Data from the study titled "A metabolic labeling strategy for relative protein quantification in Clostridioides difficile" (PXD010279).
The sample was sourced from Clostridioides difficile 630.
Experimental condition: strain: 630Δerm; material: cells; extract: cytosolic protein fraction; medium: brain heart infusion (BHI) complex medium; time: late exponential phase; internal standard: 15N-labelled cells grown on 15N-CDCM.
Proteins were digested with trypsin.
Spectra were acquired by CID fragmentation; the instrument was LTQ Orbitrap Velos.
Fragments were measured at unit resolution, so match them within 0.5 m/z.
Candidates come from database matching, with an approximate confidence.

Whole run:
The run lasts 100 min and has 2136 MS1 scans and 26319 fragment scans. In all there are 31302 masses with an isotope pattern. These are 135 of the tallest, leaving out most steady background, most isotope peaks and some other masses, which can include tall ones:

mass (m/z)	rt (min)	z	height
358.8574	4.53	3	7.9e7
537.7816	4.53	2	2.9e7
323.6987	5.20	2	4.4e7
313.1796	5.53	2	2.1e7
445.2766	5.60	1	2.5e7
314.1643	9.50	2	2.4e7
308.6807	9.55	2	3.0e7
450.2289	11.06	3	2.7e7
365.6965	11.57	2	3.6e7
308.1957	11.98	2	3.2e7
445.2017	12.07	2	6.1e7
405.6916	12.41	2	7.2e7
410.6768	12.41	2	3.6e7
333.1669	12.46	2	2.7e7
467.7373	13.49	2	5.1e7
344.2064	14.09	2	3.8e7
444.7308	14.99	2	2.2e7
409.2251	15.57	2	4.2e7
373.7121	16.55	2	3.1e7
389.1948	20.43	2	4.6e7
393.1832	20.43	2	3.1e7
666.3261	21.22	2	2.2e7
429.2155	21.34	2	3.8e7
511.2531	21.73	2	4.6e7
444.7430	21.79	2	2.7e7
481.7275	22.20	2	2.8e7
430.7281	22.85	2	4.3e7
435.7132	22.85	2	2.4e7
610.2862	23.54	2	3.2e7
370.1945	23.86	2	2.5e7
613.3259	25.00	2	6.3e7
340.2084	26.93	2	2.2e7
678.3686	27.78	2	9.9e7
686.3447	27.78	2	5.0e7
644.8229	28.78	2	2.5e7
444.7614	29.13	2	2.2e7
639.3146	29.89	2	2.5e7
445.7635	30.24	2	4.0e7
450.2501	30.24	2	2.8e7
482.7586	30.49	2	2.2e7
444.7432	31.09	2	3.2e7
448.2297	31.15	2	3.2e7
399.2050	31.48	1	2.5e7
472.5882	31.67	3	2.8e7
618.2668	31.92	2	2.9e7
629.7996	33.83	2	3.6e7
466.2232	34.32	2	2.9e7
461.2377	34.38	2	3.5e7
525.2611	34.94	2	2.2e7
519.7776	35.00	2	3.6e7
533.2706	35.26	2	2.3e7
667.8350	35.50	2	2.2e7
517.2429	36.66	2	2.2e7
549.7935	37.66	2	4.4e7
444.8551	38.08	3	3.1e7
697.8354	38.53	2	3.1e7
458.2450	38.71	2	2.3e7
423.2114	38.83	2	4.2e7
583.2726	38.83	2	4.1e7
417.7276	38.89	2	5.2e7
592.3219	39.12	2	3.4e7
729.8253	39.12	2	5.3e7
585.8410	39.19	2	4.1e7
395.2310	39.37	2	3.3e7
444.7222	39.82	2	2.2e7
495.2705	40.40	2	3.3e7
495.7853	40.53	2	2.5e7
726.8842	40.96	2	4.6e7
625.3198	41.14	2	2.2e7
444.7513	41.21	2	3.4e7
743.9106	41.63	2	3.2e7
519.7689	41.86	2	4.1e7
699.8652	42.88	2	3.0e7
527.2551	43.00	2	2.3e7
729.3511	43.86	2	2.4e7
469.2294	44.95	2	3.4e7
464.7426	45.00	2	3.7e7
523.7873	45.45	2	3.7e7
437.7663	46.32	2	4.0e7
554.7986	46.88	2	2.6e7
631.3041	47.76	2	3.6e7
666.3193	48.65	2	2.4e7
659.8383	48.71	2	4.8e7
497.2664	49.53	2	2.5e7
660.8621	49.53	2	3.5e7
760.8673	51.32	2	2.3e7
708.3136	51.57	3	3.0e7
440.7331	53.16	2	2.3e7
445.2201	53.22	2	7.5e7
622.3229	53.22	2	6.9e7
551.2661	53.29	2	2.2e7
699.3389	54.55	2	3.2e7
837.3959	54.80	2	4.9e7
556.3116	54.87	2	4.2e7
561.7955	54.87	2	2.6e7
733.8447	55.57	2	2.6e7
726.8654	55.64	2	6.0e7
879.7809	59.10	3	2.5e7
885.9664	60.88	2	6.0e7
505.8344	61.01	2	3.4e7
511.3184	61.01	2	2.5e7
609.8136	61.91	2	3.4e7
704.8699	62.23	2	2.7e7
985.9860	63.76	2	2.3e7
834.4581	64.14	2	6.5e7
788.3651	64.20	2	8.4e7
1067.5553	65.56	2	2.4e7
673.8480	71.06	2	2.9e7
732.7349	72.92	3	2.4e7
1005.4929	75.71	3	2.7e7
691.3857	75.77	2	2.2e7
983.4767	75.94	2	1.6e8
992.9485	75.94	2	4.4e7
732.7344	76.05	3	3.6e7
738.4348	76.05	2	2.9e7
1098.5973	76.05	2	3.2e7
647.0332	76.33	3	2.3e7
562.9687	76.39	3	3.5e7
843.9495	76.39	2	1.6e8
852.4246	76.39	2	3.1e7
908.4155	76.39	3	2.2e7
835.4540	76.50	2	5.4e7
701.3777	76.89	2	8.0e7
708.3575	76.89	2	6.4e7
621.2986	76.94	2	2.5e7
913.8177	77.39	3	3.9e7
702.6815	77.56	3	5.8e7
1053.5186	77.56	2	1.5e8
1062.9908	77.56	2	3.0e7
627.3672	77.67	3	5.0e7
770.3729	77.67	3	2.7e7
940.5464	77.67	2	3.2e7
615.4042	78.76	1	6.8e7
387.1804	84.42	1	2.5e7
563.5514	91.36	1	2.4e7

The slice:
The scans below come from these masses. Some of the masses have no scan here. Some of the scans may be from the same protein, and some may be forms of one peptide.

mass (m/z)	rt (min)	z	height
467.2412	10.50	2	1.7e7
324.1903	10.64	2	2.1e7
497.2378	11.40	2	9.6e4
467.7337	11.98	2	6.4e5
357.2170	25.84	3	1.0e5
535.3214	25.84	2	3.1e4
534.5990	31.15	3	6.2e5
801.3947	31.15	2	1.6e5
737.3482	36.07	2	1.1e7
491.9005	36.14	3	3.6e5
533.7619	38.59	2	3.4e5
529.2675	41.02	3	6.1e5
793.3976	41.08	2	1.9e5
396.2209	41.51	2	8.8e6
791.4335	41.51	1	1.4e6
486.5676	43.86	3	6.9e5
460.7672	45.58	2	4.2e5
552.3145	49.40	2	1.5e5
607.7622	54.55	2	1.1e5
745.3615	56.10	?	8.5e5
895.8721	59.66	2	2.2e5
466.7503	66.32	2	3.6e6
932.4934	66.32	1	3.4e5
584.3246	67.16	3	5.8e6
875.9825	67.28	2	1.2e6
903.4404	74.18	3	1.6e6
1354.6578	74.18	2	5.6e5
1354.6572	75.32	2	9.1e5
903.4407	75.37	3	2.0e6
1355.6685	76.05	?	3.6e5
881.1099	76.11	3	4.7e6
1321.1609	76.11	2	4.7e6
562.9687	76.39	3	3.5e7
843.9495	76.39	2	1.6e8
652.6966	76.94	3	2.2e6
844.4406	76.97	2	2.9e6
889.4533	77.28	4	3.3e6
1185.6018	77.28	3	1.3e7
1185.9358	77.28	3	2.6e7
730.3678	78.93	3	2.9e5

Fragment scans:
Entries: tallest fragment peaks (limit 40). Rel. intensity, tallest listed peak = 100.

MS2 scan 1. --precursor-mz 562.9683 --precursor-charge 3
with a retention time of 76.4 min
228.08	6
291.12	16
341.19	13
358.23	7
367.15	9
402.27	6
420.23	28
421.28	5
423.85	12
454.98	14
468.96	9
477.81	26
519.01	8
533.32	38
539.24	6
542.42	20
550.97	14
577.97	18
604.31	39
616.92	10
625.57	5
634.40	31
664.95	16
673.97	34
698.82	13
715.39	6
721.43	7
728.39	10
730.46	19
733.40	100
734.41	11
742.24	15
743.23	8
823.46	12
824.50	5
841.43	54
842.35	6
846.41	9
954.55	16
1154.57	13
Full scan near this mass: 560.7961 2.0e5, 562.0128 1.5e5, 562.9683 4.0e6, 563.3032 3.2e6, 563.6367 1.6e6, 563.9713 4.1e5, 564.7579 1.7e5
Best match: GGLINTGDLIEALESGK
Conf.: secure
Other possibilities: nothing close
Peak identities:
228.08	6 b3
291.12	16 y3
341.19	13 b4
358.23	7 ?
367.15	9 y7++
402.27	6 y4-H2O
420.23	28 y4
421.28	5 ?
423.85	12 y8++
454.98	14 ?
468.96	9 b10-H2O++
477.81	26 b10++
519.01	8 ?
533.32	38 y5
539.24	6 b6-NH3
542.42	20 b11++
550.97	14 ?
577.97	18 b12++
604.31	39 y6
616.92	10 y12++
625.57	5 b13-H2O++
634.40	31 b13++
664.95	16 y13-H2O++
673.97	34 y13++
698.82	13 b14++
715.39	6 y7-H2O
721.43	7 y14-H2O++
728.39	10 b8
730.46	19 y14++
733.40	100 y7
734.41	11 y7 13C
742.24	15 b15++
743.23	8 ?
823.46	12 b9-H2O
824.50	5 b9-H2O 13C
841.43	54 b9
842.35	6 b9 13C
846.41	9 y8
954.55	16 b10
1154.57	13 b12

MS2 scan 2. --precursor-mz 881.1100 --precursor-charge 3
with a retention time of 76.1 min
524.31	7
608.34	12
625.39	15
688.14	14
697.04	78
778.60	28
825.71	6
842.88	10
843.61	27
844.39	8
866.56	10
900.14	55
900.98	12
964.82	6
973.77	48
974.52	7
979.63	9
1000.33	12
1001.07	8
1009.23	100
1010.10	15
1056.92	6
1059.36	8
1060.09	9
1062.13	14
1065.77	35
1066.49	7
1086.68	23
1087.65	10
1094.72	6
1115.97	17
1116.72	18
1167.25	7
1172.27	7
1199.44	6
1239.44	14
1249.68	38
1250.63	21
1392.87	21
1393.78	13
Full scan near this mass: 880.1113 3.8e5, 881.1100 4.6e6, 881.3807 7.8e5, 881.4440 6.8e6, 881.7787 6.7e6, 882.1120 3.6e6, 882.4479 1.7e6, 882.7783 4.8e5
Best match: GLGANVIAFDQYPNSDLNDILTYK
Conf.: secure
Other possibilities: nothing close
Peak identities:
524.31	7 y4
608.34	12 b7-NH3
625.39	15 b7 or b12++
688.14	14 y12-H2O++
697.04	78 y12++
778.60	28 y13++
825.71	6 ?
842.88	10 y14++
843.61	27 b9
844.39	8 ?
866.56	10 y7
900.14	55 y15++
900.98	12 ?
964.82	6 ?
973.77	48 y16++
974.52	7 ?
979.63	9 y8
1000.33	12 ?
1001.07	8 ?
1009.23	100 y17++
1010.10	15 ?
1056.92	6 ?
1059.36	8 ?
1060.09	9 ?
1062.13	14 ?
1065.77	35 y18++
1066.49	7 ?
1086.68	23 b11
1087.65	10 b11 13C
1094.72	6 y9
1115.97	17 b21++
1116.72	18 ?
1167.25	7 ?
1172.27	7 y20++
1199.44	6 ?
1239.44	14 b23-H2O++
1249.68	38 b12
1250.63	21 b12 13C
1392.87	21 y12
1393.78	13 y12 13C

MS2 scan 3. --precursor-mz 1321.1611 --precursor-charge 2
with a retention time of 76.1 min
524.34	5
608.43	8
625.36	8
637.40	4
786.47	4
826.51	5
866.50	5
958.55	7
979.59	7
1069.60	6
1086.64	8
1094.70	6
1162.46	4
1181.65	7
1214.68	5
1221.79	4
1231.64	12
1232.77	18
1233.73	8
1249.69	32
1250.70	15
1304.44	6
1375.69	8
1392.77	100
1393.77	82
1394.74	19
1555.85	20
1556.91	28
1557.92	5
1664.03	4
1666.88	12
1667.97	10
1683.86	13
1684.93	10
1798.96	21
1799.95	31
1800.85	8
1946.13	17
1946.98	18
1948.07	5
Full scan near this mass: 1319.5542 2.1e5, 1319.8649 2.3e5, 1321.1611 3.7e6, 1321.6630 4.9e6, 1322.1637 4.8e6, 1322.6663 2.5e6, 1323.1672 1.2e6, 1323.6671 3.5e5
The same neutral mass as scan 2, at another charge and at about the same time. Shared peaks include that scan's b11, b12, y4, y7, y8, y9 and y12.
Best match: GLGANVIAFDQYPNSDLNDILTYK
Conf.: secure
Other possibilities: nothing close
Peak identities:
524.34	5 y4
608.43	8 b7-NH3
625.36	8 b7
637.40	4 y5
786.47	4 ?
826.51	5 b9-NH3
866.50	5 y7
958.55	7 b10
979.59	7 y8
1069.60	6 b11-NH3
1086.64	8 b11
1094.70	6 y9
1162.46	4 ?
1181.65	7 y10
1214.68	5 ?
1221.79	4 a12
1231.64	12 b12-H2O
1232.77	18 b12-NH3
1233.73	8 b12-NH3 13C
1249.69	32 b12
1250.70	15 b12 13C
1304.44	6 ?
1375.69	8 y12-NH3
1392.77	100 y12
1393.77	82 y12 13C
1394.74	19 ?
1555.85	20 y13
1556.91	28 ?
1557.92	5 ?
1664.03	4 ?
1666.88	12 y14-NH3
1667.97	10 y14-NH3 13C
1683.86	13 y14
1684.93	10 y14 13C
1798.96	21 y15
1799.95	31 ?
1800.85	8 ?
1946.13	17 y16
1946.98	18 y16 13C
1948.07	5 ?

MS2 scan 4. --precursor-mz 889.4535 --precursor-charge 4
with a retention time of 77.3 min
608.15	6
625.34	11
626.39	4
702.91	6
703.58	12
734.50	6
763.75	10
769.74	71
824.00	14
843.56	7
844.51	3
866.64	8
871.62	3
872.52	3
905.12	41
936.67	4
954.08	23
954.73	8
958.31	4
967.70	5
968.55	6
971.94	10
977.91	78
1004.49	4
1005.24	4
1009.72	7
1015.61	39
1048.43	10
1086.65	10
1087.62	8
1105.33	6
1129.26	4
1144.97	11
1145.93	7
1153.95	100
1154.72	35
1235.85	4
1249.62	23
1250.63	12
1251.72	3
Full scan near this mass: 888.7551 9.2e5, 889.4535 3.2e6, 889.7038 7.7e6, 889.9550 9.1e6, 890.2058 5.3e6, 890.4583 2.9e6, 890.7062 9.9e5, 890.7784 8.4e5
Relative to scan 2, this peptide measures about 913.48 Da heavier. The peaks in common include scan 2's b9, b11 and b12. Shifted by that mass, divided by the ion's charge: that scan's y12++ to 1153.95 (y20++ here).
Best match: GLGANVIAFDQYPNSDLNDILTYKDSLEDLLK
Conf.: probable
Other possibilities: nothing close
Peak identities:
608.15	6 ?
625.34	11 b7
626.39	4 b7 13C
702.91	6 ?
703.58	12 ?
734.50	6 ?
763.75	10 ?
769.74	71 y20+++
824.00	14 y21+++
843.56	7 b9
844.51	3 b9 13C
866.64	8 y22+++
871.62	3 ?
872.52	3 ?
905.12	41 y23+++
936.67	4 b18-H2O++
954.08	23 y24+++
954.73	8 ?
958.31	4 ?
967.70	5 ?
968.55	6 ?
971.94	10 ?
977.91	78 y25+++
1004.49	4 y17++
1005.24	4 ?
1009.72	7 ?
1015.61	39 y26+++
1048.43	10 y18++ or y27+++
1086.65	10 b11
1087.62	8 b11 13C
1105.33	6 y19++
1129.26	4 ?
1144.97	11 ?
1145.93	7 ?
1153.95	100 y20++
1154.72	35 ?
1235.85	4 ?
1249.62	23 b12
1250.63	12 b12 13C
1251.72	3 ?

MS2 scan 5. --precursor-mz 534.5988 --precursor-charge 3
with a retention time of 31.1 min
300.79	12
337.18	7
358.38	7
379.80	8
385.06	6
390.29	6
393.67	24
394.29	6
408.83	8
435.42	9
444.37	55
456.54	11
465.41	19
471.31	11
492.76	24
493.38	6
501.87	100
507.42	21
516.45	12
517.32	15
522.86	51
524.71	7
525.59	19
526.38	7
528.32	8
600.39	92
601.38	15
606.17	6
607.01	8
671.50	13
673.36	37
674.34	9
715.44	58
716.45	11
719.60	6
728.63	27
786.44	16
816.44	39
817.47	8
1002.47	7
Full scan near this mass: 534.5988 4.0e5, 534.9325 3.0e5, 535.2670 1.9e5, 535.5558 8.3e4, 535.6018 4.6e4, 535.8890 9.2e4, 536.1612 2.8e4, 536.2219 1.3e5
Best match: KM(+15.99)NPGELTDPEINK
Conf.: secure
Other possibilities: nothing close
Peak identities:
300.79	12 y5++
337.18	7 b6++
358.38	7 y6++
379.80	8 ?
385.06	6 ?
390.29	6 b3
393.67	24 b7++
394.29	6 ?
408.83	8 y7++
435.42	9 b8-H2O++
444.37	55 b8++
456.54	11 y8-H2O++
465.41	19 y8++
471.31	11 ?
492.76	24 b9-H2O++
493.38	6 ?
501.87	100 b9++
507.42	21 ?
516.45	12 ?
517.32	15 ?
522.86	51 ?
524.71	7 ?
525.59	19 ?
526.38	7 ?
528.32	8 ?
600.39	92 y5
601.38	15 y5 13C
606.17	6 ?
607.01	8 y11++
671.50	13 b12++
673.36	37 b6
674.34	9 b6 13C
715.44	58 y6
716.45	11 y6 13C
719.60	6 b13-H2O++
728.63	27 b13++ or y13-H2O++
786.44	16 b7
816.44	39 y7
817.47	8 y7 13C
1002.47	7 b9

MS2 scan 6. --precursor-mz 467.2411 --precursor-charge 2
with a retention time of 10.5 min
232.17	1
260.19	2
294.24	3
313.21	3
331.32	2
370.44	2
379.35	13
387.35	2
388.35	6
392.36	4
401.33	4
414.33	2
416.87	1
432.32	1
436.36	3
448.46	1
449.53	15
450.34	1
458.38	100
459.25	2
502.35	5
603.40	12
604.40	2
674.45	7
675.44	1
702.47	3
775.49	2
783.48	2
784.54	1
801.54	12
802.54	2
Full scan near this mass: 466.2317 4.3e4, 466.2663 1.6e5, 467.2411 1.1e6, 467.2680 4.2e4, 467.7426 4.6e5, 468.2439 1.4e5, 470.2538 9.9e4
Best match: TGTATNRVN
Conf.: secure
Other possibilities: nothing close
Peak identities:
232.17	1 ?
260.19	2 ?
294.24	3 ?
313.21	3 b4-H2O
331.32	2 ?
370.44	2 ?
379.35	13 y7-H2O++
387.35	2 ?
388.35	6 y3
392.36	4 ?
401.33	4 b8++
414.33	2 b5-H2O
416.87	1 ?
432.32	1 b5
436.36	3 ?
448.46	1 ?
449.53	15 ?
450.34	1 ?
458.38	100 prec-H2O++
459.25	2 ?
502.35	5 y4
603.40	12 y5
604.40	2 y5 13C
674.45	7 ?
675.44	1 ?
702.47	3 b7
775.49	2 y7
783.48	2 ?
784.54	1 ?
801.54	12 b8
802.54	2 b8 13C

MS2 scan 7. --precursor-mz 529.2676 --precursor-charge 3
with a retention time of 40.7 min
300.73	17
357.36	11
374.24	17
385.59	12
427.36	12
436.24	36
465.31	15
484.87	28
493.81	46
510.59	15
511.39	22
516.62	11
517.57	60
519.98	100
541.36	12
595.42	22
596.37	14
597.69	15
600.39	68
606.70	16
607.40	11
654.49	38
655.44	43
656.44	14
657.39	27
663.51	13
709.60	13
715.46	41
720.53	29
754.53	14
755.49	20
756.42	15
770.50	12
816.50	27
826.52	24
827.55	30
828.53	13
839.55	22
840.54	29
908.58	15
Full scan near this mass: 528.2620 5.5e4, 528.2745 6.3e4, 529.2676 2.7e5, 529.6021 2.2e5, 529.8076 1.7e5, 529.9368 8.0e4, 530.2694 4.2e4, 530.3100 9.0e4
Relative to scan 5, the neutral mass is about 15.99 Da lighter. Shared peaks include scan 5's y5, y5++, y6, y7 and y8++. Moved by the same mass, divided by the ion's charge: scan 5's b6 to 657.39, b7 to 770.50, b8++ to 436.24, b9++ to 493.81, b12++ to 663.51.
Best match: KMNPGELTDPEINK
Conf.: secure
Other possibilities: nothing close
Peak identities:
300.73	17 y5++
357.36	11 ?
374.24	17 b3 or y3
385.59	12 ?
427.36	12 b8-H2O++
436.24	36 b8++
465.31	15 y8++
484.87	28 b9-H2O++
493.81	46 b9++
510.59	15 ?
511.39	22 ?
516.62	11 ?
517.57	60 ?
519.98	100 ?
541.36	12 ?
595.42	22 ?
596.37	14 ?
597.69	15 ?
600.39	68 y5
606.70	16 b11++ or y11++
607.40	11 ?
654.49	38 b12-H2O++
655.44	43 ?
656.44	14 ?
657.39	27 b6
663.51	13 b12++
709.60	13 ?
715.46	41 y6
720.53	29 b13++ or y13-H2O++
754.53	14 ?
755.49	20 ?
756.42	15 ?
770.50	12 b7
816.50	27 y7
826.52	24 ?
827.55	30 ?
828.53	13 ?
839.55	22 ?
840.54	29 ?
908.58	15 ?

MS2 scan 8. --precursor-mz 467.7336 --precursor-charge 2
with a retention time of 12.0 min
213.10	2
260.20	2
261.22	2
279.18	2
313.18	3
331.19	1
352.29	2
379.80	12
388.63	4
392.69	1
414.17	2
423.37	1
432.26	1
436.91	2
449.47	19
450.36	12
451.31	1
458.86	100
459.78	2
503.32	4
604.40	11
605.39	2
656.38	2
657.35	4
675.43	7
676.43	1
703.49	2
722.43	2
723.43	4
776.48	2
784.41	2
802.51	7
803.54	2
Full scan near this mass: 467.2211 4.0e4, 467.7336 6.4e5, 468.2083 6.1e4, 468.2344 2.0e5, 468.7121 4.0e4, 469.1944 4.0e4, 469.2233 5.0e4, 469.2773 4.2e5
Best match: TGTATN(+0.98)RVN
Conf.: probable
Other possibilities: TGTATNRVN(+0.98) (outside chance)
Peak identities, taking the likeliest candidate:
213.10	2 ?
260.20	2 b3
261.22	2 ?
279.18	2 ?
313.18	3 b4-H2O
331.19	1 ?
352.29	2 b7++
379.80	12 y7-H2O++
388.63	4 ?
392.69	1 ?
414.17	2 ?
423.37	1 ?
432.26	1 b5
436.91	2 ?
449.47	19 ?
450.36	12 ?
451.31	1 ?
458.86	100 prec-H2O++
459.78	2 ?
503.32	4 y4
604.40	11 y5
605.39	2 y5 13C
656.38	2 ?
657.35	4 y6-H2O
675.43	7 ?
676.43	1 ?
703.49	2 ?
722.43	2 ?
723.43	4 ?
776.48	2 y7
784.41	2 ?
802.51	7 b8
803.54	2 b8 13C

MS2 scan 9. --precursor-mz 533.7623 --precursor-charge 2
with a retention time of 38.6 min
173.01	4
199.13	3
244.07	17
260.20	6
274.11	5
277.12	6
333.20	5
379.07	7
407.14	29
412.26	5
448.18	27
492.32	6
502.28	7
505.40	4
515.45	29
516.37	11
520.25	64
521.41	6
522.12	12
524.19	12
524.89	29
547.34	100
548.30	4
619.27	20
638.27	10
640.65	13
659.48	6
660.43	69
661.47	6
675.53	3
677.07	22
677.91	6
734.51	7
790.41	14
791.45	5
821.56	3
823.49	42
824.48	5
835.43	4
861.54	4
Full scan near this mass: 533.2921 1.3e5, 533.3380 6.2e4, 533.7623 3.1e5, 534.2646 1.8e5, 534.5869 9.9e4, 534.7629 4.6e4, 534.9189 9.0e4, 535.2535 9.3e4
Best match: DGAYIVN(+0.98)TGR
Conf.: secure
Other possibilities: nothing close
Peak identities:
173.01	4 b2
199.13	3 ?
244.07	17 b3
260.20	6 ?
274.11	5 y5++
277.12	6 ?
333.20	5 y3
379.07	7 ?
407.14	29 b4
412.26	5 y7++
448.18	27 y4
492.32	6 a5
502.28	7 b5-H2O
505.40	4 ?
515.45	29 ?
516.37	11 ?
520.25	64 b5
521.41	6 b5 13C
522.12	12 ?
524.19	12 ?
524.89	29 prec-H2O++
547.34	100 y5
548.30	4 y5 13C
619.27	20 b6
638.27	10 ?
640.65	13 ?
659.48	6 ?
660.43	69 y6
661.47	6 y6 13C
675.53	3 ?
677.07	22 ?
677.91	6 ?
734.51	7 ?
790.41	14 ?
791.45	5 ?
821.56	3 ?
823.49	42 y7
824.48	5 y7 13C
835.43	4 b8
861.54	4 ?

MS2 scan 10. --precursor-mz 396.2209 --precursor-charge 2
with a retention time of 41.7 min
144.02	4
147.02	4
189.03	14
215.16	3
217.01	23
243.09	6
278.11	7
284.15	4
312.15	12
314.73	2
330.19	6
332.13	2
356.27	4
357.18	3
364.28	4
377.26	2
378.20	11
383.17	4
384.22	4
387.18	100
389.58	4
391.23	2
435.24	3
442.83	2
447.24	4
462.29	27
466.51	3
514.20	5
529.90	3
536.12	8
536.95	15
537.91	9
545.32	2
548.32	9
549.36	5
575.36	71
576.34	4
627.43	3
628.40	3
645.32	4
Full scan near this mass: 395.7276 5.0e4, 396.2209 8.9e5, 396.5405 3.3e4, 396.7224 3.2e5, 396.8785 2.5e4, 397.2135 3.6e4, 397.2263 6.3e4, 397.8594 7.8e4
Best match: DTLAIMK
Conf.: secure
Other possibilities: nothing close
Peak identities:
144.02	4 ?
147.02	4 y1
189.03	14 a2
215.16	3 ?
217.01	23 b2
243.09	6 ?
278.11	7 y2
284.15	4 ?
312.15	12 b3-H2O
314.73	2 ?
330.19	6 b3
332.13	2 ?
356.27	4 ?
357.18	3 ?
364.28	4 ?
377.26	2 ?
378.20	11 ?
383.17	4 b4-H2O
384.22	4 ?
387.18	100 prec-H2O++
389.58	4 ?
391.23	2 y3
435.24	3 ?
442.83	2 ?
447.24	4 ?
462.29	27 y4
466.51	3 ?
514.20	5 b5
529.90	3 ?
536.12	8 ?
536.95	15 ?
537.91	9 ?
545.32	2 ?
548.32	9 ?
549.36	5 ?
575.36	71 y5
576.34	4 y5 13C
627.43	3 ?
628.40	3 ?
645.32	4 b6

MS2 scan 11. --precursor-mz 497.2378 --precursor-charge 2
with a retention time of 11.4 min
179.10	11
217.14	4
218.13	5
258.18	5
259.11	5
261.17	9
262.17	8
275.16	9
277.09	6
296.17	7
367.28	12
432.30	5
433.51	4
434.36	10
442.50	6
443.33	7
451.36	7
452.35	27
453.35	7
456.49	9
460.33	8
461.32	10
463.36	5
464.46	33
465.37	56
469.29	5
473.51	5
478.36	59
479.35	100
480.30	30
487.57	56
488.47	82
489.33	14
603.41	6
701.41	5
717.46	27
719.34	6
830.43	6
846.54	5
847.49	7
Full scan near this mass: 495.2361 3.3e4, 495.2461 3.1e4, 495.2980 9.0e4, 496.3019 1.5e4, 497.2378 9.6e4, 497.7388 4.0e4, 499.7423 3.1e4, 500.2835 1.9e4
Best match: M(+15.99)ENNTIQK
Conf.: secure
Other possibilities: nothing close
Peak identities:
179.10	11 ?
217.14	4 ?
218.13	5 ?
258.18	5 y2-NH3
259.11	5 ?
261.17	9 ?
262.17	8 ?
275.16	9 y2
277.09	6 b2
296.17	7 ?
367.28	12 ?
432.30	5 ?
433.51	4 ?
434.36	10 ?
442.50	6 ?
443.33	7 ?
451.36	7 ?
452.35	27 ?
453.35	7 ?
456.49	9 ?
460.33	8 ?
461.32	10 ?
463.36	5 ?
464.46	33 ?
465.37	56 ?
469.29	5 ?
473.51	5 ?
478.36	59 ?
479.35	100 ?
480.30	30 ?
487.57	56 ?
488.47	82 prec-H2O++
489.33	14 y4
603.41	6 y5
701.41	5 b6-H2O
717.46	27 y6
719.34	6 b6
830.43	6 b7-NH3
846.54	5 y7
847.49	7 b7

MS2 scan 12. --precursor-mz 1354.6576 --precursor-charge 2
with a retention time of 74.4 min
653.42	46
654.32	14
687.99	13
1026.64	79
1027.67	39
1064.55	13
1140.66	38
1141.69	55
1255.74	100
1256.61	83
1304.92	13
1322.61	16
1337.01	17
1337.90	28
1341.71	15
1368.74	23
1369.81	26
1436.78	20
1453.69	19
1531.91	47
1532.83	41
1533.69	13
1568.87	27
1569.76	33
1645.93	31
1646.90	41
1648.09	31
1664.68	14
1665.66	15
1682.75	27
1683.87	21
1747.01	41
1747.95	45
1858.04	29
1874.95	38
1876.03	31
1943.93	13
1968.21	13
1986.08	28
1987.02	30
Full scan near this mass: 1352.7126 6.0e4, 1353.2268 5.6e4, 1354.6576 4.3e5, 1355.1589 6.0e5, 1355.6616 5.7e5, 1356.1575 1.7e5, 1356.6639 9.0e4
Best match: GYDGISIQQTNYIDNPYIYETLK
Conf.: probable
Other possibilities: nothing close
Peak identities:
653.42	46 y5
654.32	14 y5 13C
687.99	13 ?
1026.64	79 y8
1027.67	39 y8 13C
1064.55	13 ?
1140.66	38 y9
1141.69	55 ?
1255.74	100 y10
1256.61	83 y10 13C
1304.92	13 ?
1322.61	16 b12-H2O
1337.01	17 ?
1337.90	28 ?
1341.71	15 ?
1368.74	23 y11
1369.81	26 ?
1436.78	20 b13-NH3
1453.69	19 b13
1531.91	47 y12
1532.83	41 y12 13C
1533.69	13 ?
1568.87	27 b14
1569.76	33 ?
1645.93	31 y13
1646.90	41 ?
1648.09	31 ?
1664.68	14 b15-H2O
1665.66	15 b15-H2O 13C
1682.75	27 b15
1683.87	21 b15 13C
1747.01	41 y14
1747.95	45 y14 13C
1858.04	29 y15-NH3
1874.95	38 y15
1876.03	31 y15 13C
1943.93	13 ?
1968.21	13 ?
1986.08	28 y16-NH3
1987.02	30 y16-NH3 13C

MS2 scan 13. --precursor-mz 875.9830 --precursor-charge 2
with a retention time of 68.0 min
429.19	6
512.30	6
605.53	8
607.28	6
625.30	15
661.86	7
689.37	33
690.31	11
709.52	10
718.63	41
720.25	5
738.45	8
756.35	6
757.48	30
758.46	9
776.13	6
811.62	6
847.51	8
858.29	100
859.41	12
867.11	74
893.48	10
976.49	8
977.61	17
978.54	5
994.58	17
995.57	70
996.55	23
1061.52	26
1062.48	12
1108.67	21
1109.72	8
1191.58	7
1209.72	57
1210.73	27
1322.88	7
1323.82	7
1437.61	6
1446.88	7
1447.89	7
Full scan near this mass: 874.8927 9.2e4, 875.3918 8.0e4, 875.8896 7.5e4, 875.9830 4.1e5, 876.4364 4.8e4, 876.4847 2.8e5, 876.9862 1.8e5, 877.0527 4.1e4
Best match: EADLITLHTPLLEGTK
Conf.: secure
Other possibilities: nothing close
Peak identities:
429.19	6 b4
512.30	6 ?
605.53	8 y11++
607.28	6 ?
625.30	15 b6-H2O
661.86	7 y12++
689.37	33 ?
690.31	11 ?
709.52	10 y13-H2O++
718.63	41 y13++
720.25	5 ?
738.45	8 b7-H2O
756.35	6 b7
757.48	30 y7
758.46	9 y7 13C
776.13	6 y14++
811.62	6 y15++
847.51	8 ?
858.29	100 ?
859.41	12 ?
867.11	74 prec-H2O++
893.48	10 b8
976.49	8 b9-H2O
977.61	17 y9-H2O
978.54	5 ?
994.58	17 b9
995.57	70 y9
996.55	23 y9 13C
1061.52	26 ?
1062.48	12 ?
1108.67	21 y10
1109.72	8 y10 13C
1191.58	7 y11-H2O
1209.72	57 y11
1210.73	27 y11 13C
1322.88	7 y12
1323.82	7 ?
1437.61	6 ?
1446.88	7 b13
1447.89	7 b13 13C

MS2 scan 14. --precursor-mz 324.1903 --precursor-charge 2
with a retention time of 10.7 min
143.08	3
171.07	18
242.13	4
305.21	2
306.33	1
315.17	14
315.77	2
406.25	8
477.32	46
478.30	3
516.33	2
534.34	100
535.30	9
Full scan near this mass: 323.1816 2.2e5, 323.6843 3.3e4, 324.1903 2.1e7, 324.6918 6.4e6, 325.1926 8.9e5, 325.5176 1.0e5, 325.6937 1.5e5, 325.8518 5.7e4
Best match: IGATSAK
Conf.: secure
Other possibilities: nothing close
Peak identities:
143.08	3 a2
171.07	18 b2
242.13	4 b3
305.21	2 y3
306.33	1 ?
315.17	14 prec-H2O++
315.77	2 ?
406.25	8 y4
477.32	46 y5
478.30	3 y5 13C
516.33	2 y6-H2O
534.34	100 y6
535.30	9 y6 13C

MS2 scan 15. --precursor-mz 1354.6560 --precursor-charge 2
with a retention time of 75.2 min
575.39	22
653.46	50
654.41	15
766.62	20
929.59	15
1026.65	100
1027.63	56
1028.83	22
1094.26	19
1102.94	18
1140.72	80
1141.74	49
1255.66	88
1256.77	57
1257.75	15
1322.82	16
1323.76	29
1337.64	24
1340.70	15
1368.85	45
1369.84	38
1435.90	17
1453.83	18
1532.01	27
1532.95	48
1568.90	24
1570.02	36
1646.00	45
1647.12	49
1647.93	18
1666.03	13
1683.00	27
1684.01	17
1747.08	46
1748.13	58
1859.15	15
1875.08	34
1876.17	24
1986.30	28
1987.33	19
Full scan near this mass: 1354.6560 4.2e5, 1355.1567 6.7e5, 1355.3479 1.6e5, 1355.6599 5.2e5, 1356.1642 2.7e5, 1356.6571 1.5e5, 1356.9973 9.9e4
Same precursor as scan 12. Recurring here: that scan's y8, y9, y10, y11, y12, y13, y14 and y15.
Best match: GYDGISIQQTNYIDNPYIYETLK
Conf.: secure
Other possibilities: nothing close
Peak identities:
575.39	22 b6-H2O
653.46	50 y5
654.41	15 y5 13C
766.62	20 y6
929.59	15 y7
1026.65	100 y8
1027.63	56 y8 13C
1028.83	22 ?
1094.26	19 ?
1102.94	18 ?
1140.72	80 y9
1141.74	49 y9 13C
1255.66	88 y10
1256.77	57 y10 13C
1257.75	15 ?
1322.82	16 b12-H2O
1323.76	29 b12-NH3
1337.64	24 ?
1340.70	15 b12
1368.85	45 y11
1369.84	38 y11 13C
1435.90	17 b13-H2O
1453.83	18 b13
1532.01	27 y12
1532.95	48 ?
1568.90	24 b14
1570.02	36 ?
1646.00	45 y13
1647.12	49 y13 13C
1647.93	18 ?
1666.03	13 b15-NH3
1683.00	27 b15
1684.01	17 b15 13C
1747.08	46 y14
1748.13	58 y14 13C
1859.15	15 ?
1875.08	34 y15
1876.17	24 y15 13C
1986.30	28 ?
1987.33	19 ?

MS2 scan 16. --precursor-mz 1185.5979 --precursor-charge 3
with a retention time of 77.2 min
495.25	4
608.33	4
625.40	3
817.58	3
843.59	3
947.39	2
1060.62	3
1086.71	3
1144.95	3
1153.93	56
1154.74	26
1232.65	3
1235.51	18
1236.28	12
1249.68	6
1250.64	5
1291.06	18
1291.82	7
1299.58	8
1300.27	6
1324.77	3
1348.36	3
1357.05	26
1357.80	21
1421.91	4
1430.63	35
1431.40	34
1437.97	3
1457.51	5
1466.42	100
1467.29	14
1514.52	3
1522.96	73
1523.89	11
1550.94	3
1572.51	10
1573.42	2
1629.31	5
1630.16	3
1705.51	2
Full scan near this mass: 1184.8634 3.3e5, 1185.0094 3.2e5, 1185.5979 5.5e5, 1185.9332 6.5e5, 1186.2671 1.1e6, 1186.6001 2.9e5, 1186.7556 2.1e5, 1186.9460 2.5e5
The same neutral mass as scan 4, in a different charge state and at about the same time. The peaks in common include scan 4's b7, b9, b11, b12 and y20++.
Best match: GLGANVIAFDQYPNSDLNDILTYKDSLEDLLK
Conf.: probable
Other possibilities: nothing close
Peak identities:
495.25	4 b6-NH3
608.33	4 b7-NH3
625.40	3 b7
817.58	3 y7
843.59	3 b9
947.39	2 y16++
1060.62	3 y9
1086.71	3 b11
1144.95	3 ?
1153.93	56 y20++
1154.74	26 ?
1232.65	3 b12-NH3
1235.51	18 y21++
1236.28	12 ?
1249.68	6 b12
1250.64	5 b12 13C
1291.06	18 y22-NH3++
1291.82	7 ?
1299.58	8 ?
1300.27	6 ?
1324.77	3 y11
1348.36	3 ?
1357.05	26 y23++
1357.80	21 ?
1421.91	4 ?
1430.63	35 y24++
1431.40	34 ?
1437.97	3 y12
1457.51	5 ?
1466.42	100 ?
1467.29	14 ?
1514.52	3 ?
1522.96	73 ?
1523.89	11 ?
1550.94	3 y13
1572.51	10 ?
1573.42	2 ?
1629.31	5 y28++
1630.16	3 ?
1705.51	2 ?

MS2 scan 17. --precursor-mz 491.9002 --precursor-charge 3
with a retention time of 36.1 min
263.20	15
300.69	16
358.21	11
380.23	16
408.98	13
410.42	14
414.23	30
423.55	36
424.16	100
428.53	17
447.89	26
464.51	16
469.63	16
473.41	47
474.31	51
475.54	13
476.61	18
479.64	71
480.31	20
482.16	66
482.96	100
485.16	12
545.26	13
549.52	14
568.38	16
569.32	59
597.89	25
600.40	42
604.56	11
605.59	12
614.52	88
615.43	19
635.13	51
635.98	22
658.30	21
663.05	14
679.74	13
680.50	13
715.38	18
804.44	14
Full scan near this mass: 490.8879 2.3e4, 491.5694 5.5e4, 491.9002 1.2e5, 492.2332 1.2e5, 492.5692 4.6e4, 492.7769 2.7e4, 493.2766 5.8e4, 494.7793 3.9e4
Relative to scan 5, the neutral mass is about 128.10 Da lighter. Shared peaks include scan 5's y5, y5++, y6, y6++ and y7++. Shifted by that mass, divided by the ion's charge: that scan's b6 to 545.26 (b5 here), b7 to 658.30 (b6 here), b8++ to 380.23 (b7++ here).
Best match: M(+15.99)NPGELTDPEINK
Conf.: probable
Other possibilities: MNP(+15.99)GELTDPEINK (outside chance)
Peak identities, taking the likeliest candidate:
263.20	15 ?
300.69	16 y5++
358.21	11 y6++
380.23	16 b7++
408.98	13 y7++
410.42	14 ?
414.23	30 ?
423.55	36 ?
424.16	100 ?
428.53	17 ?
447.89	26 ?
464.51	16 ?
469.63	16 ?
473.41	47 ?
474.31	51 ?
475.54	13 ?
476.61	18 ?
479.64	71 ?
480.31	20 ?
482.16	66 ?
482.96	100 ?
485.16	12 ?
545.26	13 b5
549.52	14 ?
568.38	16 ?
569.32	59 ?
597.89	25 ?
600.40	42 y5
604.56	11 ?
605.59	12 ?
614.52	88 ?
615.43	19 ?
635.13	51 ?
635.98	22 ?
658.30	21 b6
663.05	14 ?
679.74	13 ?
680.50	13 ?
715.38	18 y6
804.44	14 ?

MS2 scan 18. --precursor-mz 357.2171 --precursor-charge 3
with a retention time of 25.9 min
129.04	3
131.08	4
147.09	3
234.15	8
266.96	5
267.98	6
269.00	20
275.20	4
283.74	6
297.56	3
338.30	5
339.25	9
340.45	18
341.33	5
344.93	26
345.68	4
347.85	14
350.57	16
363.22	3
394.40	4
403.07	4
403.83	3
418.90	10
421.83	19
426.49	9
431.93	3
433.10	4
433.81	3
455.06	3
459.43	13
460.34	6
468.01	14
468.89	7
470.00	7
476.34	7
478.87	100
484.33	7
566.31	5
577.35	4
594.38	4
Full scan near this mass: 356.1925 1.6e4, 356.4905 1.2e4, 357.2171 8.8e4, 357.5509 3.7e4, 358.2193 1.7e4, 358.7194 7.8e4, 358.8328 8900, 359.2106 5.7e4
Best match: INRPLIESK
Conf.: secure
Other possibilities: nothing close
Peak identities:
129.04	3 ?
131.08	4 ?
147.09	3 y1
234.15	8 y2
266.96	5 ?
267.98	6 ?
269.00	20 ?
275.20	4 ?
283.74	6 ?
297.56	3 ?
338.30	5 ?
339.25	9 ?
340.45	18 ?
341.33	5 ?
344.93	26 ?
345.68	4 ?
347.85	14 ?
350.57	16 ?
363.22	3 y3
394.40	4 ?
403.07	4 ?
403.83	3 ?
418.90	10 b7++
421.83	19 y7++
426.49	9 ?
431.93	3 ?
433.10	4 ?
433.81	3 ?
455.06	3 ?
459.43	13 ?
460.34	6 ?
468.01	14 ?
468.89	7 ?
470.00	7 ?
476.34	7 y4
478.87	100 y8++
484.33	7 ?
566.31	5 ?
577.35	4 ?
594.38	4 b5

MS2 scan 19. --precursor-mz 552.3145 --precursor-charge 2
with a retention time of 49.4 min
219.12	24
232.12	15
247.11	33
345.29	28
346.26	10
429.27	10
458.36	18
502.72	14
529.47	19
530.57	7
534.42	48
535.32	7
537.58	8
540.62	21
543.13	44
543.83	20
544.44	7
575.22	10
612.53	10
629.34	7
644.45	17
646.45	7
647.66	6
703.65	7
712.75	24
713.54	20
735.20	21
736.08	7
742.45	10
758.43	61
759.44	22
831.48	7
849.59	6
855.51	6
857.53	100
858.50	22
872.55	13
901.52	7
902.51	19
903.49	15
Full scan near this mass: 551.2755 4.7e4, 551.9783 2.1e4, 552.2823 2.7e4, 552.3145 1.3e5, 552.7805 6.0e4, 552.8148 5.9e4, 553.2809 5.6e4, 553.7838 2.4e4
Best match: VFVNDAIIGR
Conf.: secure
Other possibilities: nothing close
Peak identities:
219.12	24 a2
232.12	15 y2
247.11	33 b2
345.29	28 y3
346.26	10 b3
429.27	10 y8++
458.36	18 y4
502.72	14 ?
529.47	19 y5
530.57	7 y5 13C
534.42	48 ?
535.32	7 ?
537.58	8 ?
540.62	21 ?
543.13	44 prec-H2O++
543.83	20 ?
544.44	7 ?
575.22	10 b5
612.53	10 ?
629.34	7 b6-NH3
644.45	17 y6
646.45	7 b6
647.66	6 ?
703.65	7 ?
712.75	24 ?
713.54	20 ?
735.20	21 ?
736.08	7 ?
742.45	10 b7-NH3
758.43	61 y7
759.44	22 ?
831.48	7 ?
849.59	6 ?
855.51	6 b8-NH3
857.53	100 y8
858.50	22 y8 13C
872.55	13 b8
901.52	7 a9
902.51	19 ?
903.49	15 ?

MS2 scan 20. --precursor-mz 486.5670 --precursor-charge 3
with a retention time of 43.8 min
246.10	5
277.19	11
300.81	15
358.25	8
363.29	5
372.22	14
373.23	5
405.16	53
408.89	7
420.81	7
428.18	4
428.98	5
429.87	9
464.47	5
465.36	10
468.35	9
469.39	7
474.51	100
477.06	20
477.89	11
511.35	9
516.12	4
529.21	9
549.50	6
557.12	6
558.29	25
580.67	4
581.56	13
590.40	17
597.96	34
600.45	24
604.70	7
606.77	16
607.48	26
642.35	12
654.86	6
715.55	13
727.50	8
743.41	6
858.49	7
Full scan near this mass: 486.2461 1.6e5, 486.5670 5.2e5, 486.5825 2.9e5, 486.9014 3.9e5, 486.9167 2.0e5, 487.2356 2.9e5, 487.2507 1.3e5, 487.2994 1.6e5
Compared with scan 17, the neutral mass is about 16.00 Da lighter. Shared peaks include that scan's y5, y5++, y6, y6++ and y7++. Moved by the same mass: scan 17's b5 to 529.21, b6 to 642.35.
Best match: MNPGELTDPEINK
Conf.: secure
Other possibilities: nothing close
Peak identities:
246.10	5 b2
277.19	11 ?
300.81	15 y5++
358.25	8 y6++
363.29	5 b7-H2O++
372.22	14 b7++ or a4
373.23	5 ?
405.16	53 ?
408.89	7 y7++
420.81	7 b8-H2O++
428.18	4 ?
428.98	5 ?
429.87	9 b8++
464.47	5 ?
465.36	10 y8++
468.35	9 ?
469.39	7 ?
474.51	100 ?
477.06	20 ?
477.89	11 ?
511.35	9 b5-H2O
516.12	4 ?
529.21	9 b5
549.50	6 y10-H2O++
557.12	6 ?
558.29	25 y10++
580.67	4 ?
581.56	13 ?
590.40	17 b11-H2O++
597.96	34 y11-H2O++
600.45	24 y5
604.70	7 ?
606.77	16 y11++
607.48	26 ?
642.35	12 b6
654.86	6 y12-H2O++
715.55	13 y6
727.50	8 ?
743.41	6 b7
858.49	7 b8

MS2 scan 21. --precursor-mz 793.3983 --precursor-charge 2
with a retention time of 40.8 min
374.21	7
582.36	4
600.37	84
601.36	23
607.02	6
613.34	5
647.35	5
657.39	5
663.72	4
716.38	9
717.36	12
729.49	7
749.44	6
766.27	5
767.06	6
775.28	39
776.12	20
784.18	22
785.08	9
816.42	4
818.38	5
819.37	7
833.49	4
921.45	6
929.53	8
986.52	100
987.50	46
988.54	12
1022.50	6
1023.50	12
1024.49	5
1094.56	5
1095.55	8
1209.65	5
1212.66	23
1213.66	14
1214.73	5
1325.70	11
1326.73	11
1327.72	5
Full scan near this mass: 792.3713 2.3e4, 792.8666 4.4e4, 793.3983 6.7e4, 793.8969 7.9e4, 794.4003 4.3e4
The same neutral mass as scan 7, at another charge and at about the same time. Recurring here: that scan's b6, y5 and y7.
Best match: KMNPGELTDPEINK
Conf.: secure
Other possibilities: nothing close
Peak identities:
374.21	7 ?
582.36	4 y5-H2O
600.37	84 y5
601.36	23 y5 13C
607.02	6 ?
613.34	5 ?
647.35	5 ?
657.39	5 b6
663.72	4 ?
716.38	9 ?
717.36	12 ?
729.49	7 y13++
749.44	6 ?
766.27	5 ?
767.06	6 ?
775.28	39 ?
776.12	20 ?
784.18	22 ?
785.08	9 ?
816.42	4 y7
818.38	5 ?
819.37	7 ?
833.49	4 ?
921.45	6 ?
929.53	8 y8
986.52	100 b9
987.50	46 b9 13C
988.54	12 ?
1022.50	6 ?
1023.50	12 ?
1024.49	5 ?
1094.56	5 ?
1095.55	8 ?
1209.65	5 ?
1212.66	23 y11
1213.66	14 y11 13C
1214.73	5 ?
1325.70	11 b12
1326.73	11 y12
1327.72	5 y12 13C

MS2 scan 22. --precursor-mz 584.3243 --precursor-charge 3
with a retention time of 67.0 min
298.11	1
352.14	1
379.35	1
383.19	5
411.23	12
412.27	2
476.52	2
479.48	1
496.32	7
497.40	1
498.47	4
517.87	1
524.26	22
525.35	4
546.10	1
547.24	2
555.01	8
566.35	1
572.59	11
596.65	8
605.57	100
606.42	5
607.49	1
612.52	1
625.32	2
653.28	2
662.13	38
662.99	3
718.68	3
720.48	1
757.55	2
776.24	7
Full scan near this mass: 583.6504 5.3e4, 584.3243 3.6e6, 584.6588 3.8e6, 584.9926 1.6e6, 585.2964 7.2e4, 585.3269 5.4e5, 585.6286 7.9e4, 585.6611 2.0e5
The same neutral mass as scan 13, at another charge. The peaks in common include scan 13's y11++, y12++, y13++ and y14++.
Best match: EADLITLHTPLLEGTK
Conf.: secure
Other possibilities: nothing close
Peak identities:
298.11	1 ?
352.14	1 ?
379.35	1 ?
383.19	5 ?
411.23	12 b4-H2O
412.27	2 b4-H2O 13C
476.52	2 ?
479.48	1 ?
496.32	7 ?
497.40	1 ?
498.47	4 y9++
517.87	1 ?
524.26	22 b5-H2O
525.35	4 b5-H2O 13C
546.10	1 ?
547.24	2 ?
555.01	8 y10++
566.35	1 ?
572.59	11 ?
596.65	8 y11-H2O++ or y11-NH3++
605.57	100 y11++
606.42	5 ?
607.49	1 ?
612.52	1 ?
625.32	2 b6-H2O
653.28	2 ?
662.13	38 y12++
662.99	3 ?
718.68	3 y13++
720.48	1 ?
757.55	2 ?
776.24	7 y14++

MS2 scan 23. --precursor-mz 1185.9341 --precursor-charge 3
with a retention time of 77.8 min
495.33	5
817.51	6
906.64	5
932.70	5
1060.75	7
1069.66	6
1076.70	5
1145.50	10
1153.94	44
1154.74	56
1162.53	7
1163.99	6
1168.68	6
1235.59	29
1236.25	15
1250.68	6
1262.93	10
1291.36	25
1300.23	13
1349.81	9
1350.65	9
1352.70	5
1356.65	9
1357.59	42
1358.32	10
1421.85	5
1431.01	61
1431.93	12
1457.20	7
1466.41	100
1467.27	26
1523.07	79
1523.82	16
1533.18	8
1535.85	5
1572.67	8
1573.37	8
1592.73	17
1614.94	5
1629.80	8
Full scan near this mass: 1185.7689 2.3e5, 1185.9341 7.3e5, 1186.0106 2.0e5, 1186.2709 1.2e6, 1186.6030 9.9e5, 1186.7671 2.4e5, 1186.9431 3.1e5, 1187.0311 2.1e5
Best match: GLGANVIAFDQYPNSDLN(+0.98)DILTYKDSLEDLLK
Conf.: uncertain
Other possibilities: GLGANVIAFDQYPN(+0.98)SDLNDILTYKDSLEDLLK (outside chance); GLGANVIAFDQ(+0.98)YPNSDLNDILTYKDSLEDLLK (outside chance)
Peak identities, taking the likeliest candidate:
495.33	5 b6-NH3
817.51	6 y7
906.64	5 ?
932.70	5 y8
1060.75	7 y9
1069.66	6 b11-NH3
1076.70	5 ?
1145.50	10 y20-H2O++ or y20-NH3++
1153.94	44 y20++
1154.74	56 ?
1162.53	7 ?
1163.99	6 ?
1168.68	6 ?
1235.59	29 y21++
1236.25	15 ?
1250.68	6 ?
1262.93	10 ?
1291.36	25 ?
1300.23	13 ?
1349.81	9 ?
1350.65	9 ?
1352.70	5 ?
1356.65	9 ?
1357.59	42 y23++
1358.32	10 ?
1421.85	5 y24-H2O++
1431.01	61 y24++
1431.93	12 ?
1457.20	7 y25-H2O++
1466.41	100 y25++
1467.27	26 ?
1523.07	79 y26++
1523.82	16 ?
1533.18	8 ?
1535.85	5 ?
1572.67	8 y27++
1573.37	8 ?
1592.73	17 b29++
1614.94	5 ?
1629.80	8 y28++

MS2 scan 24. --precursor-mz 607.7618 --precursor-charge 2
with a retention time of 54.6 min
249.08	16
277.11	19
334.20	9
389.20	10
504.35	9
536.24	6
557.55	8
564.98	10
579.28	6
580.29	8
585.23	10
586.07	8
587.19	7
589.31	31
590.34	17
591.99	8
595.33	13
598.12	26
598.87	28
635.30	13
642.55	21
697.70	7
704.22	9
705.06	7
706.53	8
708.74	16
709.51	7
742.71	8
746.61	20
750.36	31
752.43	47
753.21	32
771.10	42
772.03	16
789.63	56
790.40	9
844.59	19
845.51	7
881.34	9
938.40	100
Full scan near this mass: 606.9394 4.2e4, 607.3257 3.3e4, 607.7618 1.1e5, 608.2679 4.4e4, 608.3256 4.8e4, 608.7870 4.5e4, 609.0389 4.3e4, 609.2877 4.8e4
Best match: FEGMDMDTLR
Conf.: secure
Other possibilities: nothing close
Peak identities:
249.08	16 a2
277.11	19 b2
334.20	9 b3
389.20	10 y3
504.35	9 y4
536.24	6 ?
557.55	8 ?
564.98	10 ?
579.28	6 ?
580.29	8 b5
585.23	10 ?
586.07	8 ?
587.19	7 ?
589.31	31 ?
590.34	17 ?
591.99	8 ?
595.33	13 ?
598.12	26 ?
598.87	28 prec-H2O++
635.30	13 y5
642.55	21 ?
697.70	7 ?
704.22	9 ?
705.06	7 ?
706.53	8 ?
708.74	16 ?
709.51	7 ?
742.71	8 ?
746.61	20 ?
750.36	31 y6
752.43	47 ?
753.21	32 ?
771.10	42 ?
772.03	16 ?
789.63	56 ?
790.40	9 ?
844.59	19 ?
845.51	7 ?
881.34	9 y7
938.40	100 y8

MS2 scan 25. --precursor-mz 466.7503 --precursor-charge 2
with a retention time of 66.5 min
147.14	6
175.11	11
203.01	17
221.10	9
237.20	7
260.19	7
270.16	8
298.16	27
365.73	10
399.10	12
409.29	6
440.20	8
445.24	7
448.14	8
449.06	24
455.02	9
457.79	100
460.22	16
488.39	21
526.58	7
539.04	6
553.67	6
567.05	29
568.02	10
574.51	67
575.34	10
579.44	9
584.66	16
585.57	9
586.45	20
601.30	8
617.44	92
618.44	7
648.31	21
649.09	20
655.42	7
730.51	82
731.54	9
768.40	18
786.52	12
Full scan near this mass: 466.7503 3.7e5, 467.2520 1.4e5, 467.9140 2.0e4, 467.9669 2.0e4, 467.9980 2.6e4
Best match: DSLEDLLK
Conf.: secure
Other possibilities: nothing close
Peak identities:
147.14	6 y1
175.11	11 a2
203.01	17 b2
221.10	9 ?
237.20	7 ?
260.19	7 y2
270.16	8 ?
298.16	27 b3-H2O
365.73	10 y6++
399.10	12 ?
409.29	6 y7++
440.20	8 ?
445.24	7 b4
448.14	8 ?
449.06	24 ?
455.02	9 ?
457.79	100 prec-H2O++
460.22	16 ?
488.39	21 y4
526.58	7 ?
539.04	6 ?
553.67	6 ?
567.05	29 ?
568.02	10 ?
574.51	67 ?
575.34	10 ?
579.44	9 ?
584.66	16 ?
585.57	9 ?
586.45	20 ?
601.30	8 ?
617.44	92 y5
618.44	7 y5 13C
648.31	21 ?
649.09	20 ?
655.42	7 b6-H2O
730.51	82 y6
731.54	9 y6 13C
768.40	18 b7-H2O
786.52	12 b7

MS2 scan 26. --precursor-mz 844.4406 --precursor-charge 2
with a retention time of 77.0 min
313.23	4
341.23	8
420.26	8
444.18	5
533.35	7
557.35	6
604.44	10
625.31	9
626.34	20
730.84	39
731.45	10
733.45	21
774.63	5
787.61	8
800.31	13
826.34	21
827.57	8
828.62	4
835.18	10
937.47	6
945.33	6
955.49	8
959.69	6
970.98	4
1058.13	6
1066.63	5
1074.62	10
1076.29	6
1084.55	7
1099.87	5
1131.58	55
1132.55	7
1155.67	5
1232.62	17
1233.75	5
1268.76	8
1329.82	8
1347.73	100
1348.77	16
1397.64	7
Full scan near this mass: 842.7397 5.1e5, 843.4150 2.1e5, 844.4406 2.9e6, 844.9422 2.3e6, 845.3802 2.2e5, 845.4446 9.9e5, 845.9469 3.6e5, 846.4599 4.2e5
Relative to scan 1, this peptide measures about 0.98 Da heavier. Recurring here: that scan's b4, y4, y5, y6, y7 and y14++.
Best match: GGLIN(+0.98)TGDLIEALESGK
Conf.: secure
Other possibilities: nothing close
Peak identities:
313.23	4 a4
341.23	8 b4
420.26	8 y4
444.18	5 ?
533.35	7 y5
557.35	6 b6
604.44	10 y6
625.31	9 ?
626.34	20 ?
730.84	39 y14++
731.45	10 ?
733.45	21 y7
774.63	5 ?
787.61	8 y15++
800.31	13 ?
826.34	21 ?
827.57	8 ?
828.62	4 ?
835.18	10 ?
937.47	6 b10-H2O
945.33	6 ?
955.49	8 b10
959.69	6 y9
970.98	4 ?
1058.13	6 ?
1066.63	5 b11-H2O
1074.62	10 y10
1076.29	6 ?
1084.55	7 b11
1099.87	5 ?
1131.58	55 y11
1132.55	7 y11 13C
1155.67	5 b12
1232.62	17 y12
1233.75	5 y12 13C
1268.76	8 b13
1329.82	8 ?
1347.73	100 y13
1348.77	16 y13 13C
1397.64	7 b14

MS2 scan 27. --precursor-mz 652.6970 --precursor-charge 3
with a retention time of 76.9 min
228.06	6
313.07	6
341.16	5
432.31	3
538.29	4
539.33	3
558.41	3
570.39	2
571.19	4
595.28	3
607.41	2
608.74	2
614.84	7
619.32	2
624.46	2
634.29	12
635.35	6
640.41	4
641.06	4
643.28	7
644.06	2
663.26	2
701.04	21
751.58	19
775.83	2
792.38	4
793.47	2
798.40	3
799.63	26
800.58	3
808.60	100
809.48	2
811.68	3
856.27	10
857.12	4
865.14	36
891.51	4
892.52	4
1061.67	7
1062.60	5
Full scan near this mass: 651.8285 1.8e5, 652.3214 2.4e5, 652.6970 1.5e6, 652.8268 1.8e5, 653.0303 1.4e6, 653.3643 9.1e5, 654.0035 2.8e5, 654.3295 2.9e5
Compared with scan 1, the neutral mass is about 269.19 Da heavier. The peaks in common include that scan's b3, b4 and b13++. Shifted by that mass, divided by the ion's charge: scan 1's y8++ to 558.41 (y10++ here), y12++ to 751.58 (y14++ here), y13++ to 808.60 (y15++ here), y14++ to 865.14 (y16++ here).
Best match: GGLINTGDLIEALESGKIR
Conf.: probable
Other possibilities: nothing close
Peak identities:
228.06	6 b3
313.07	6 ?
341.16	5 b4
432.31	3 ?
538.29	4 b6-H2O
539.33	3 ?
558.41	3 y10++
570.39	2 ?
571.19	4 ?
595.28	3 b7-H2O
607.41	2 ?
608.74	2 ?
614.84	7 ?
619.32	2 ?
624.46	2 ?
634.29	12 b13++
635.35	6 ?
640.41	4 ?
641.06	4 ?
643.28	7 ?
644.06	2 ?
663.26	2 ?
701.04	21 y13++
751.58	19 y14++
775.83	2 ?
792.38	4 ?
793.47	2 ?
798.40	3 ?
799.63	26 y15-H2O++
800.58	3 ?
808.60	100 y15++
809.48	2 ?
811.68	3 ?
856.27	10 ?
857.12	4 ?
865.14	36 y16++
891.51	4 b18++
892.52	4 ?
1061.67	7 ?
1062.60	5 ?

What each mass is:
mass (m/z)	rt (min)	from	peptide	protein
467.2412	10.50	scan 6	TGTATNRVN	ldhA
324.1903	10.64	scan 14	IGATSAK	ldhA
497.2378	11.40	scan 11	M(+15.99)ENNTIQK	Diguanylate kinase signaling protein (Q180L1)
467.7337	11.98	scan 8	TGTATN(+0.98)RVN (site uncertain)	ldhA
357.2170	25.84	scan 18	INRPLIESK	PTS system, glucose-like IIA component (Q184L4)
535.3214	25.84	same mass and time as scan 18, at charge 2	INRPLIESK	PTS system, glucose-like IIA component (Q184L4)
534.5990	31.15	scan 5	KM(+15.99)NPGELTDPEINK	ldhA
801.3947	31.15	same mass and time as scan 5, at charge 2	KM(+15.99)NPGELTDPEINK	ldhA
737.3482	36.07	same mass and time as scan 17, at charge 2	M(+15.99)NPGELTDPEINK (site uncertain)	ldhA
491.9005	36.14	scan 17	M(+15.99)NPGELTDPEINK (site uncertain)	ldhA
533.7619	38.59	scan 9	DGAYIVN(+0.98)TGR	ldhA
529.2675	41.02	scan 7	KMNPGELTDPEINK	ldhA
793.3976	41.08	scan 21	KMNPGELTDPEINK	ldhA
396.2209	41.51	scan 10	DTLAIMK	ldhA
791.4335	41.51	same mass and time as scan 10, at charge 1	DTLAIMK	ldhA
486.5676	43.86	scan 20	MNPGELTDPEINK	ldhA
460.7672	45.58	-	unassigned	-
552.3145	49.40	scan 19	VFVNDAIIGR	Diguanylate kinase signaling protein (Q180L1)
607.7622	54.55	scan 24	FEGMDMDTLR	alaS
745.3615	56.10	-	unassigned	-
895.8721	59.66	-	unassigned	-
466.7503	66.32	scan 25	DSLEDLLK	ldhA
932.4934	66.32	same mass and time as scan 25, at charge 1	DSLEDLLK	ldhA
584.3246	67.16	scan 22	EADLITLHTPLLEGTK	ldhA
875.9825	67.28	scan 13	EADLITLHTPLLEGTK	ldhA
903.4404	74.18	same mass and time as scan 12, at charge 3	GYDGISIQQTNYIDNPYIYETLK	ldhA
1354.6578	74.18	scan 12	GYDGISIQQTNYIDNPYIYETLK	ldhA
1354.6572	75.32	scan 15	GYDGISIQQTNYIDNPYIYETLK	ldhA
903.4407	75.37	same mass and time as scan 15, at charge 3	GYDGISIQQTNYIDNPYIYETLK	ldhA
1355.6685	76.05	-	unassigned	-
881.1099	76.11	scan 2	GLGANVIAFDQYPNSDLNDILTYK	ldhA
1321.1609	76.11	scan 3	GLGANVIAFDQYPNSDLNDILTYK	ldhA
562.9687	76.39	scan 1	GGLINTGDLIEALESGK	ldhA
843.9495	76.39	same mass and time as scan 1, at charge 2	GGLINTGDLIEALESGK	ldhA
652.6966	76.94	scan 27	GGLINTGDLIEALESGKIR	ldhA
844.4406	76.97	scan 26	GGLIN(+0.98)TGDLIEALESGK	ldhA
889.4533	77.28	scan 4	GLGANVIAFDQYPNSDLNDILTYKDSLEDLLK	ldhA
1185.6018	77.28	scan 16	GLGANVIAFDQYPNSDLNDILTYKDSLEDLLK	ldhA
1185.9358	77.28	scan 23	GLGANVIAFDQYPNSDLN(+0.98)DILTYKDSLEDLLK (site uncertain)	ldhA
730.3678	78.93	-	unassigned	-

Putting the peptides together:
- Scans 1, 2, 3, 4, 5, 6, 7, 8, 9, 10, 12, 13, 14, 15, 16, 17, 20, 21, 22, 23, 25, 26 and 27: 13 peptides of D-2-hydroxyacid dehydrogenase (NAD(+)) (ldhA, Q5U922). These scans cover residues 45-67, 158-164, 168-215, 221-256, 273-286 and 324-332 of its 332 residues.
- Scans 11 and 19: 2 peptides of Diguanylate kinase signaling protein (CD630_33650, Q180L1). These scans cover residues 1-8 and 234-243 of its 318 residues.